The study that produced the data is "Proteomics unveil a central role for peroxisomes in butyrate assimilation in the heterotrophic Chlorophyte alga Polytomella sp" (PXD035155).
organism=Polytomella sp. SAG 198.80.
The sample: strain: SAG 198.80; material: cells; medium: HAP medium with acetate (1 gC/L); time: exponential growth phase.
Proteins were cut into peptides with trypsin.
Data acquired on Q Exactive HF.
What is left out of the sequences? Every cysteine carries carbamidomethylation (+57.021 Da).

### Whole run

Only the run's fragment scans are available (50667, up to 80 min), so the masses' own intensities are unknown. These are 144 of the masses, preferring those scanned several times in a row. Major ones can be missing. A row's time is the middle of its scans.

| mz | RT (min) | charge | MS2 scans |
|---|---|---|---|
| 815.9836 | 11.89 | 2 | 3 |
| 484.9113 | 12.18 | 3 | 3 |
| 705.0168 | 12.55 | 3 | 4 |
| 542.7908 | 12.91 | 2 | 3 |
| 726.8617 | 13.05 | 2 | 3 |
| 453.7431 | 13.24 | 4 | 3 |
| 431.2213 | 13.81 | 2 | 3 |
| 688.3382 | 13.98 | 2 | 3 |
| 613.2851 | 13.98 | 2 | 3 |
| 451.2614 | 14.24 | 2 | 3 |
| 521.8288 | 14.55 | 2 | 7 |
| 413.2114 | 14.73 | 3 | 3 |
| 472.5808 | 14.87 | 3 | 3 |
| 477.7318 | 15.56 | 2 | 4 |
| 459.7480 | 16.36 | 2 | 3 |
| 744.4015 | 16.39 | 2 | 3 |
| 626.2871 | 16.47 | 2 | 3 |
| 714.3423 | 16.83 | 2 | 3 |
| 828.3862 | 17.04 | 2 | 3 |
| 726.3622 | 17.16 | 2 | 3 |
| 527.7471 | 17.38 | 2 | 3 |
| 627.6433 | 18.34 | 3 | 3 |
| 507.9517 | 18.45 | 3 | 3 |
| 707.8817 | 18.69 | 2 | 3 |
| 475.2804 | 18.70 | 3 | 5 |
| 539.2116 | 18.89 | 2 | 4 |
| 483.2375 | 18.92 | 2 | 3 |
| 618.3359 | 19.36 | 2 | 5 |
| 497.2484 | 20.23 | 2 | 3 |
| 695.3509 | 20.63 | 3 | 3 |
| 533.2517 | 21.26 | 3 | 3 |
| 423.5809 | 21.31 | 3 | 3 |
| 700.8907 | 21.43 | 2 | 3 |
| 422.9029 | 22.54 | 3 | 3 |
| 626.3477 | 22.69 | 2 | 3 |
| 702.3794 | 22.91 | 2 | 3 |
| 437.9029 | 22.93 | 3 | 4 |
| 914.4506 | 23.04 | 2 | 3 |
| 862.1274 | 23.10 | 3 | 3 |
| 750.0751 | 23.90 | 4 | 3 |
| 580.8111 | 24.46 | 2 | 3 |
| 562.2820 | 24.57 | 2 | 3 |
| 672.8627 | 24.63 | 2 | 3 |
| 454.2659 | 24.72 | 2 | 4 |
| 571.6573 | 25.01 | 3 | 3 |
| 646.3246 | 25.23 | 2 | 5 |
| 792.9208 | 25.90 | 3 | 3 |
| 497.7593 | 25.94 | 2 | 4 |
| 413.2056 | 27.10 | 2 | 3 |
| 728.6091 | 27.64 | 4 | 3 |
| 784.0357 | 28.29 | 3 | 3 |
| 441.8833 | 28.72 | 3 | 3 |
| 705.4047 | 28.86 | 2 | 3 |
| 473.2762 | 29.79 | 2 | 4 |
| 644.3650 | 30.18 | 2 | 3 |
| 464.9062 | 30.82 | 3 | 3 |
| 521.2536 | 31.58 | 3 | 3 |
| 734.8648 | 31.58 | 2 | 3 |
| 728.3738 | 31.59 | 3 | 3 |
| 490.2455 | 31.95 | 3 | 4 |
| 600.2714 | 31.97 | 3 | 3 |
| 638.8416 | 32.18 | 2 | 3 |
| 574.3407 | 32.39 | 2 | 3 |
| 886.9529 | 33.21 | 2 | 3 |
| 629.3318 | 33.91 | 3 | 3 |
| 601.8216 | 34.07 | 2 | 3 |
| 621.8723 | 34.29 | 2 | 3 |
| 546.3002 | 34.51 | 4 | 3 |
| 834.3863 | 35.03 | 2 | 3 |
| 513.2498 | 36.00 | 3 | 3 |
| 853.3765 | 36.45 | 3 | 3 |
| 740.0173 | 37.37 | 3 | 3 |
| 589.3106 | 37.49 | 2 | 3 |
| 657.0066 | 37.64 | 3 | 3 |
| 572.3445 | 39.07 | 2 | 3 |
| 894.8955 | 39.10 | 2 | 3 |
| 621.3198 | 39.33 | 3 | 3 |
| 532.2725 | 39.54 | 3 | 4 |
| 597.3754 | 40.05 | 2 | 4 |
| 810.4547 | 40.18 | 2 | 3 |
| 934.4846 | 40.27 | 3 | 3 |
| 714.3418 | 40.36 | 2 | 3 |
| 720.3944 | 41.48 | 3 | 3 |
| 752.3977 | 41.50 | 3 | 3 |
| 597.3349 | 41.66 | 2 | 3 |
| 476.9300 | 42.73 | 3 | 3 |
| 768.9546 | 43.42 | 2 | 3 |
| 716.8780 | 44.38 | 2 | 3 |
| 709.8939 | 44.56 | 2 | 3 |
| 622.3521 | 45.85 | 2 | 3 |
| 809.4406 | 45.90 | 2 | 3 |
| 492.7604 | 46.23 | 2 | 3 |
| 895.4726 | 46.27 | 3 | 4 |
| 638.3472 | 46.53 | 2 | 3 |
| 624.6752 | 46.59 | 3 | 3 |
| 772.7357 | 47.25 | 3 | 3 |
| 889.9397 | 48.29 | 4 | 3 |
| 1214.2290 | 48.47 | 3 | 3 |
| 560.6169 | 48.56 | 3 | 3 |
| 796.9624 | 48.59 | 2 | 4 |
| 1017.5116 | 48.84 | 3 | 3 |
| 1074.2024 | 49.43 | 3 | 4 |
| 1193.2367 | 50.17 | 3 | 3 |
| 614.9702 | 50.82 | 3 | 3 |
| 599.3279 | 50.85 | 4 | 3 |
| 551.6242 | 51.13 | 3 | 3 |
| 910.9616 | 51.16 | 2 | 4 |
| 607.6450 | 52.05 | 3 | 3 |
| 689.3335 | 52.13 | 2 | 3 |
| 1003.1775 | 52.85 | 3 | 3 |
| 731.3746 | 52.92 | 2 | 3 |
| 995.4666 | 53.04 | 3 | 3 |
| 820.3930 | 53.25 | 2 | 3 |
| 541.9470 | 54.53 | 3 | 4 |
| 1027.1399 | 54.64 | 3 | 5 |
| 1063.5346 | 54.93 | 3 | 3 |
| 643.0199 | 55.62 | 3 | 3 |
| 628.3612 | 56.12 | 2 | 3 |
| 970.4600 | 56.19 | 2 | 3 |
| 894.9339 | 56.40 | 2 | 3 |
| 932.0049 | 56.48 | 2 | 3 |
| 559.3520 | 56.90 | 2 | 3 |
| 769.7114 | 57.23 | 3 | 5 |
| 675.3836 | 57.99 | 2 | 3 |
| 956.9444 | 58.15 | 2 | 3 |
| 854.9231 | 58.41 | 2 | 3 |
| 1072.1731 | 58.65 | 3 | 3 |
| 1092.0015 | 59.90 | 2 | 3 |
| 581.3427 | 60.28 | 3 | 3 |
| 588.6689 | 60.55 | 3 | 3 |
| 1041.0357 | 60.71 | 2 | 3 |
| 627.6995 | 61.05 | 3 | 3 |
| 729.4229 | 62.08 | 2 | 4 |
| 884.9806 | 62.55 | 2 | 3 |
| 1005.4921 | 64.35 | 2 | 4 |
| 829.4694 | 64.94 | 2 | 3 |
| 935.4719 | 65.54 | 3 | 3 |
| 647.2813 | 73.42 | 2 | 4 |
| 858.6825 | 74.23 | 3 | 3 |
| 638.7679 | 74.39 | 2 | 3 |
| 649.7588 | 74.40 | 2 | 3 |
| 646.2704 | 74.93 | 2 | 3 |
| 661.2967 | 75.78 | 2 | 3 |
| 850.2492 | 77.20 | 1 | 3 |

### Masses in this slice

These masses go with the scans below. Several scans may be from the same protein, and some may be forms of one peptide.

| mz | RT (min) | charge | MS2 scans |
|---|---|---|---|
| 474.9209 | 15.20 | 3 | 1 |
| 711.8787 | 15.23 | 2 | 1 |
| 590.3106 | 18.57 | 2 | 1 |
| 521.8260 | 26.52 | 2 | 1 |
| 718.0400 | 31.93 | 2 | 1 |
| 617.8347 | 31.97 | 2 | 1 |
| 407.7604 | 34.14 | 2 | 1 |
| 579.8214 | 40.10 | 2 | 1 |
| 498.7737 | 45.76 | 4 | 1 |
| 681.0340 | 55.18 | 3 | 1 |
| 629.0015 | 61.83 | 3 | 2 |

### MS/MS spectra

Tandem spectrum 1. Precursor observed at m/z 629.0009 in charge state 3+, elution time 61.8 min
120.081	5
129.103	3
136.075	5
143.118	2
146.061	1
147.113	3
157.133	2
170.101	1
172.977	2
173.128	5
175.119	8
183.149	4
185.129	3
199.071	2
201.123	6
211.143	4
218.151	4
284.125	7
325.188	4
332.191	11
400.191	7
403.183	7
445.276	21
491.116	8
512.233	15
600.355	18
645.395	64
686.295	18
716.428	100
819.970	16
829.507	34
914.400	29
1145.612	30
Proposed sequence: VTSDPADIDAALASILGGAK - 99%
Ion assignments: y1-H2O 129.103 | y1 147.113 | AL-CO internal 157.133 | a2 173.128 | AL internal 185.129 | b2 201.123 | y2 218.151 | DPA internal 284.125 | y4 332.191 | b4 403.183 | y5 445.276 | PADID internal 512.233 | y13^2 600.355 | y7 645.395 | b7 686.295 | y8 716.428 | y9 829.507 | b9 914.400

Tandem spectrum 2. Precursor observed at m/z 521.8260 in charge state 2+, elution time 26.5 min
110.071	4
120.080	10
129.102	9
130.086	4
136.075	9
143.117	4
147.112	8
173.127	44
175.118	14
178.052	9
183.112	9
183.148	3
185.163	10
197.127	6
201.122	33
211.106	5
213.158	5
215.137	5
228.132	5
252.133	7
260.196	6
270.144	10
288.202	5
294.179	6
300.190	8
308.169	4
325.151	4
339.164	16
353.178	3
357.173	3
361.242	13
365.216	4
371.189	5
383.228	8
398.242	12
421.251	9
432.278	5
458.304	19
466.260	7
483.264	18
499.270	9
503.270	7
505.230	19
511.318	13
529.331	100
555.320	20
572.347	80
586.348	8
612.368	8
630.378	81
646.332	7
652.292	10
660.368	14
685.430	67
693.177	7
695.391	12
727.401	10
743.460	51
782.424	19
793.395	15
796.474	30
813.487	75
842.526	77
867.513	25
Proposed sequence: SIVITPATLK - 99%
Ion assignments: y1-H2O 129.102 | y1-NH3 130.086 | y1 147.112 | a2 173.127 | b2-H2O 183.112 | IV-CO internal 185.163 | IT-H2O internal 197.127 | b2 201.122 | IV internal 213.158 | IT internal 215.137 | TPA-H2O internal 252.133 | y2 260.196 | TPA internal 270.144 | b3 300.190 | y3 361.242 | TPAT internal 371.189 | ITPA internal 383.228 | y4 432.278 | y5-H2O 511.318 | y5 529.331 | y6-H2O 612.368 | y6 630.378 | y7 743.460 | y8 842.526
Probable co-eluting peptide: EVQINGLIR, charge 2, m/z 521.30; its peaks: y1 175.118 | y2 288.202 | b3 357.173 | y4 458.304 | y5 572.347 | y6 685.430 | y7 813.487

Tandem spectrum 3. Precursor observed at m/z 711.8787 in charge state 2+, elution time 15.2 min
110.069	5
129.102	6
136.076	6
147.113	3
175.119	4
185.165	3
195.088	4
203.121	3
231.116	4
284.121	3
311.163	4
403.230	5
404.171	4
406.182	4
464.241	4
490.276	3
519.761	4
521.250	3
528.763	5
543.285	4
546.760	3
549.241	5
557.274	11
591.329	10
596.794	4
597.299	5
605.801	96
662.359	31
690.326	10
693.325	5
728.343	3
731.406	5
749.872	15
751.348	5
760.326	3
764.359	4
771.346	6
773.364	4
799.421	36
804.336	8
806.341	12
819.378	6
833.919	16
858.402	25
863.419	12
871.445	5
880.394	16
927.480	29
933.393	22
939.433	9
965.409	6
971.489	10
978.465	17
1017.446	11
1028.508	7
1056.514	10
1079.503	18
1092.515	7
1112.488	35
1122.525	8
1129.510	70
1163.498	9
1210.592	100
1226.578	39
Proposed sequence: VLPGEGAHATFAPR - 99%
Ion assignments: imm H 110.069 | y1 175.119 | a2 185.165 | PGE internal 284.121 | y9^2 464.241 | y4 490.276 | y10-H2O^2 519.761 | y10^2 528.763 | PGEGAH internal 549.241 | y11^2 557.274 | y5 591.329 | y12-H2O^2 596.794 | y12-H2O^2 M+1 597.299 | y12^2 605.801 | y6 662.359 | y7 799.421 | y9 927.480 | y10 1056.514 | y12 1210.592

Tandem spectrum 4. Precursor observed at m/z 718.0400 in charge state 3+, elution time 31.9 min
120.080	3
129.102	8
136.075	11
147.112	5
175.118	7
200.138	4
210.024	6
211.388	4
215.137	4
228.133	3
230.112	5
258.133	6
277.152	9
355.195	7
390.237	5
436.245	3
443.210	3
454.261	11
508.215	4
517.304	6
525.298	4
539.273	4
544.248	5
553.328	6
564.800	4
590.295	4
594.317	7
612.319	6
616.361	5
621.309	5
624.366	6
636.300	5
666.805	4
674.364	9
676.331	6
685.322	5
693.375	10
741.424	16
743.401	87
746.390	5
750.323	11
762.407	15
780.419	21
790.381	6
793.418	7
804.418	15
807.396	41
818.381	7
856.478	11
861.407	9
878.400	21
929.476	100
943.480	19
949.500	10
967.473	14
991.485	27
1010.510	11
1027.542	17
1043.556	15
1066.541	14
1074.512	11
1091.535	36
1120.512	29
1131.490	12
Proposed sequence: VPASVVASSYVGNINM(ox)NSVVK picked at isotope +1 - 90%
Ion assignments: y1-H2O 129.102 | imm Y 136.075 | y1 147.112 | b4 355.195 | b5 454.261 | PASVVA internal 525.298 | b6 553.328 | b7 624.366 | y6-NH3 676.331 | y7-CH4SO 743.401 | b9-H2O 780.419 | y7 807.396 | y8-CH4SO 856.478 | b10-H2O 943.480 | y10-CH4SO 1027.542 | y10-NH3 1074.512 | y10 1091.535

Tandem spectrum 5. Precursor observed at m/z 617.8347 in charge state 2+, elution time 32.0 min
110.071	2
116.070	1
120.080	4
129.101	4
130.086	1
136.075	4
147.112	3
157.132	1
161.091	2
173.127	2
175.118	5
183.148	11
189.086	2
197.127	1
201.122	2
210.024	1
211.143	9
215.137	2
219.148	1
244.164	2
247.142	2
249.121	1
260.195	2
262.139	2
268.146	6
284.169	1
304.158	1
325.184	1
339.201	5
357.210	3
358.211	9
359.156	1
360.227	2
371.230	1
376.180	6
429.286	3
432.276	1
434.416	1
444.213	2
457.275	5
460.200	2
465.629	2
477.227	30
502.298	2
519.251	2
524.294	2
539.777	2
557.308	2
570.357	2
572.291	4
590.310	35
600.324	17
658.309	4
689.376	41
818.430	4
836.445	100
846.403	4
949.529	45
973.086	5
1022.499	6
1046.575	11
Proposed sequence: STPLFVITNDK - 99%
Ion assignments: imm F 120.080 | y1-H2O 129.101 | y1-NH3 130.086 | y1 147.112 | a2 161.091 | PL-CO internal 183.148 | b2 189.086 | IT-H2O internal 197.127 | PL internal 211.143 | IT internal 215.137 | FV-CO internal 219.148 | FV internal 247.142 | y2 262.139 | PLF internal 358.211 | y3-NH3 359.156 | LFV internal 360.227 | y3 376.180 | PLFV internal 457.275 | y4-NH3 460.200 | y4 477.227 | PLFVI internal 570.357 | y5 590.310 | y6 689.376 | y7-H2O 818.430 | y7 836.445 | y8 949.529 | y9 1046.575

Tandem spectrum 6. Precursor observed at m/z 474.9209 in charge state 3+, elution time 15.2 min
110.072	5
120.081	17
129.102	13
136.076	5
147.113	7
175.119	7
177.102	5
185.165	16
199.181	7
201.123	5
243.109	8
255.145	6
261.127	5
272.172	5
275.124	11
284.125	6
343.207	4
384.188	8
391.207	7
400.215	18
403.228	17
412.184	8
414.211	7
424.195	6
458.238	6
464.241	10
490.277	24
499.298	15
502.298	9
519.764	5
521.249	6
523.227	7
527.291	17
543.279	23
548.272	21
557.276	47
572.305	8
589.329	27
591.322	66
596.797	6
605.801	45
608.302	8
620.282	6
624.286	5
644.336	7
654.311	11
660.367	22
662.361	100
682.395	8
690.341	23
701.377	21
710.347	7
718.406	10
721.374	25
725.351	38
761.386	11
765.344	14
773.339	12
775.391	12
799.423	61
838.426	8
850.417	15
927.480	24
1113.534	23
The same neutral mass as scan 3, at another charge and at about the same time. Recurring here: that scan's y4, y5, y6, y7, y9, y9^2, y11^2 and y12^2.
Proposed sequence: VLPGEGAHATFAPR - 99%
Ion assignments: imm H 110.072 | imm F 120.081 | y1 175.119 | a2 185.165 | y2-NH3 255.145 | y2 272.172 | PGE internal 284.125 | y3 343.207 | y7-H2O^2 391.207 | y7^2 400.215 | PGEGA internal 412.184 | b10-H2O^2 458.238 | y9^2 464.241 | y4 490.277 | y10-H2O^2 519.764 | y11-H2O^2 548.272 | y11^2 557.276 | y5 591.322 | y12-H2O^2 596.797 | y12^2 605.801 | y6 662.361 | b8 761.386 | y7 799.423 | y9 927.480 | y11 1113.534

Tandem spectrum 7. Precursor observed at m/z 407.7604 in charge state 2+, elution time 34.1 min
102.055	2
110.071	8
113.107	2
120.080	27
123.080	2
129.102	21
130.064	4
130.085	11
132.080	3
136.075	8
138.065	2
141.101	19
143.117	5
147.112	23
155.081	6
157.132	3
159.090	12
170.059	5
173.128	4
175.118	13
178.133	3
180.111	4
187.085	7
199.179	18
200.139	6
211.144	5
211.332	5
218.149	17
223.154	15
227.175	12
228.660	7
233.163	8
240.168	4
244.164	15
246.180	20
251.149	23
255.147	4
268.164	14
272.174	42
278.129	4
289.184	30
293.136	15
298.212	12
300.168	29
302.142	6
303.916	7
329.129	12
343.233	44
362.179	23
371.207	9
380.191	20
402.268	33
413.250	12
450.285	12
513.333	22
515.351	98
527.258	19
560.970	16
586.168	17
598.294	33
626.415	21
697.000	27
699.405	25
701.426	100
Proposed sequence: IWILAAK - 99%
Ion assignments: y1-H2O 129.102 | y1-NH3 130.085 | y1 147.112 | imm W 159.090 | y2-H2O 200.139 | y2 218.149 | a2 272.174 | y3 289.184 | ILA internal 298.212 | b2 300.168 | y4 402.268 | b3 413.250 | y5 515.351 | y6 701.426

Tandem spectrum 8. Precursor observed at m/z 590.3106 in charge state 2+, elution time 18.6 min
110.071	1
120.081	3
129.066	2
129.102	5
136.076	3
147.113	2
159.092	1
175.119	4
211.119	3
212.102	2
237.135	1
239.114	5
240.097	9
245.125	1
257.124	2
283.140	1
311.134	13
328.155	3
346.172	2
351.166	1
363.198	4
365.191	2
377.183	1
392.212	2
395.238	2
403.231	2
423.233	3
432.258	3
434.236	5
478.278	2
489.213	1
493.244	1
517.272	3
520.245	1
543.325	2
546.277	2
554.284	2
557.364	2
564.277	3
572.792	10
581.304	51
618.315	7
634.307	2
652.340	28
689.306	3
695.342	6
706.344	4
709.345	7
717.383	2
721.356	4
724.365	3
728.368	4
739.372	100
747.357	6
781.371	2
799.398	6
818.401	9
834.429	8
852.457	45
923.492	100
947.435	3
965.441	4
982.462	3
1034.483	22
Proposed sequence: QQALSAFATSR - 99%
Ion assignments: imm F 120.081 | y1 175.119 | b2-H2O 239.114 | b2-NH3 240.097 | y2-NH3 245.125 | b2 257.124 | b3-NH3 311.134 | y3-NH3 346.172 | y3 363.198 | SAFA internal 377.183 | b4-H2O 423.233 | y4 434.236 | y10-H2O^2 517.272 | y5-NH3 564.277 | y5 581.304 | y6 652.340 | y7-H2O 721.356 | b7-H2O 728.368 | y7 739.372 | y8 852.457 | y9 923.492

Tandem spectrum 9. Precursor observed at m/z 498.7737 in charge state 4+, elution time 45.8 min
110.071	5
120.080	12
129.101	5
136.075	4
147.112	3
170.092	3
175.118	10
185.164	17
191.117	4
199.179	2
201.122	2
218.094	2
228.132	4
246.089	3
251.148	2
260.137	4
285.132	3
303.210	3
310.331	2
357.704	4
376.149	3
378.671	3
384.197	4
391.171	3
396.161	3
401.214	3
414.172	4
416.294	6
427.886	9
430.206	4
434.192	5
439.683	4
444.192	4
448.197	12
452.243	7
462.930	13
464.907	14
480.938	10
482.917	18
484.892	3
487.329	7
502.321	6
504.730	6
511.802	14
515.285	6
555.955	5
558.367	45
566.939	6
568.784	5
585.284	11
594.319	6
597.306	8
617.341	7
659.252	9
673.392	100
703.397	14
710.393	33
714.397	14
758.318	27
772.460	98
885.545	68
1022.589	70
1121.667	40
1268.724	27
Proposed sequence: VINMEHFVHLVDAAIKR - 99%
Ion assignments: imm H 110.071 | imm F 120.080 | y1 175.118 | a2 185.164 | NM-CO internal 218.094 | IN internal 228.132 | NM internal 246.089 | HL internal 251.148 | HF internal 285.132 | y2 303.210 | HFV internal 384.197 | EHF-H2O internal 396.161 | EHF internal 414.172 | y3 416.294 | y4 487.329 | y9^2 511.802 | y5 558.367 | y6 673.392 | y12^2 703.397 | y7 772.460 | y8 885.545 | y10 1121.667 | y11 1268.724

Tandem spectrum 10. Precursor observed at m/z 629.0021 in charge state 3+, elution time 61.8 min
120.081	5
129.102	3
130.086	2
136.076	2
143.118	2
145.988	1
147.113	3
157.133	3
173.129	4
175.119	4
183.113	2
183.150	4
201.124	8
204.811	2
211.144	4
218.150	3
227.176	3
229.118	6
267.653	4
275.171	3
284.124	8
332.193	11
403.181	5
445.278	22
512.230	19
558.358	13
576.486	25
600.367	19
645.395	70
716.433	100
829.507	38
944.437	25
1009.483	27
Same precursor as scan 1 and at about the same time. The peaks in common include scan 1's b4, y1, y2, y4, y5, y7, y8 and y9.
Proposed sequence: VTSDPADIDAALASILGGAK - 99%
Ion assignments: y1-H2O 129.102 | y1-NH3 130.086 | y1 147.113 | a2 173.129 | b2-H2O 183.113 | b2 201.124 | y2 218.150 | IL internal 227.176 | DI internal 229.118 | y3 275.171 | DPA internal 284.124 | y4 332.193 | b4 403.181 | y5 445.278 | y6 558.358 | y7 645.395 | y8 716.433 | y9 829.507

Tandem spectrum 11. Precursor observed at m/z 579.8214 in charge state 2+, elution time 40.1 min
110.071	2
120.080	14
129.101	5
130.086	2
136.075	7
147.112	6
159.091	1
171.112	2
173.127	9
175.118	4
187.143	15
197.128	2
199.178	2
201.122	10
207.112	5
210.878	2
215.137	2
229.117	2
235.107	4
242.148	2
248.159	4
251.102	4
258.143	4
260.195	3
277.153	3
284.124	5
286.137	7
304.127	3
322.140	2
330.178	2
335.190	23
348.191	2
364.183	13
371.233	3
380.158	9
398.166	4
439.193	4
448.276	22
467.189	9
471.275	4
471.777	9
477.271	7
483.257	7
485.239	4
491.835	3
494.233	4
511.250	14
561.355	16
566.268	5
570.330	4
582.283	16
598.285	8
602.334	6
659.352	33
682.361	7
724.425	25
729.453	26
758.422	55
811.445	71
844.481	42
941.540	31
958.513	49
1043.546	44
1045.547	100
Proposed sequence: ISFSYLISTK - 99%
Ion assignments: imm F 120.080 | y1-H2O 129.101 | y1-NH3 130.086 | imm Y 136.075 | y1 147.112 | a2 173.127 | b2 201.122 | SF-CO internal 207.112 | SF internal 235.107 | y2 248.159 | SY internal 251.102 | YL internal 277.153 | SFS-H2O internal 304.127 | SFS internal 322.140 | b3-H2O 330.178 | y3 335.190 | b3 348.191 | SYL internal 364.183 | FSY-H2O internal 380.158 | FSY internal 398.166 | y4 448.276 | FSYL internal 511.250 | y5 561.355 | b5 598.285 | y6 724.425 | y7 811.445 | y8 958.513 | y9 1045.547

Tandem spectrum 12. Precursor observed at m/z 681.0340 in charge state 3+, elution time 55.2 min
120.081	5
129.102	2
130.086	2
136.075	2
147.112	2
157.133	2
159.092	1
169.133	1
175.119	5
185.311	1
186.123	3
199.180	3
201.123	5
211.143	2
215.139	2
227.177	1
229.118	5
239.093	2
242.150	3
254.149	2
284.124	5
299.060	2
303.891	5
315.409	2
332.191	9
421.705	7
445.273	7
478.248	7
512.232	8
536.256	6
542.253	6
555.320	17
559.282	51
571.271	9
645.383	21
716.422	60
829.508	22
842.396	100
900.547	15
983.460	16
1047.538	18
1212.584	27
Against scan 10, the neutral mass is about 156.10 Da heavier. The peaks in common include that scan's y1, y4, y5, y7, y8 and y9. Moved by the same mass: scan 10's b4 to 559.282 (b5 here).
Proposed sequence: RVTSDPADIDAALASILGGAK - 99%
Ion assignments: b2-NH3^2 120.081 | y1-H2O 129.102 | y1-NH3 130.086 | y1 147.112 | y2-NH3 201.123 | DI internal 229.118 | DPA internal 284.124 | y4 332.191 | b8^2 421.705 | y5 445.273 | b9^2 478.248 | PADID internal 512.232 | b5-NH3 542.253 | b5 559.282 | b11^2 571.271 | y7 645.383 | y8 716.422 | y9 829.508 | b8 842.396 | y10 900.547 | b12 1212.584

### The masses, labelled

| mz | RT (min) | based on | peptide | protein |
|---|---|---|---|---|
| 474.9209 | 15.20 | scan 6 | VLPGEGAHATFAPR | Glucokinase (A0A7S0UVV6) |
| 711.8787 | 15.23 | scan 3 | VLPGEGAHATFAPR | Glucokinase (A0A7S0UVV6) |
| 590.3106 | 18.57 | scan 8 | QQALSAFATSR | Glucokinase (A0A7S0UVV6) |
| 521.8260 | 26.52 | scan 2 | SIVITPATLK | Protease Do-like PDZ domain-containing protein (A0A7S0YCR3) |
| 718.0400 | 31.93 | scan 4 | VPASVVASSYVGNINM(ox)NSVVK picked at isotope +1 | Protease Do-like PDZ domain-containing protein (A0A7S0YCR3) |
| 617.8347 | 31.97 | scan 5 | STPLFVITNDK | Glucokinase (A0A7S0UVV6) |
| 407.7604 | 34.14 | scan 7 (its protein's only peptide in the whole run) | IWILAAK | Suppressor of forked domain-containing protein (A0A7S0VI35) (rests on one peptide) |
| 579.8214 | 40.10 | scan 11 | ISFSYLISTK | Protease Do-like PDZ domain-containing protein (A0A7S0YCR3) |
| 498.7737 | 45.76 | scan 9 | VINMEHFVHLVDAAIKR | Protease Do-like PDZ domain-containing protein (A0A7S0YCR3) |
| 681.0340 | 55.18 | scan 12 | RVTSDPADIDAALASILGGAK | Protease Do-like PDZ domain-containing protein (A0A7S0YCR3) |
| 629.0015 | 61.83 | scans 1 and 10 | VTSDPADIDAALASILGGAK | Protease Do-like PDZ domain-containing protein (A0A7S0YCR3) |

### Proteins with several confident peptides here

- Scans 1, 2, 4, 9, 10, 11 and 12: 6 peptides of Protease Do-like PDZ domain-containing protein (PPAR00522_LOCUS5740, A0A7S0YCR3, Polytomella parva). These scans cover residues 37-46, 85-105, 110-130, 401-410 and 530-546 of its 571 residues.
- Scans 3, 5, 6 and 8: 3 peptides of Glucokinase (PPAR00522_LOCUS4060, A0A7S0UVV6, Polytomella parva). These scans cover residues 209-222, 226-236 and 360-370 of its 386 residues.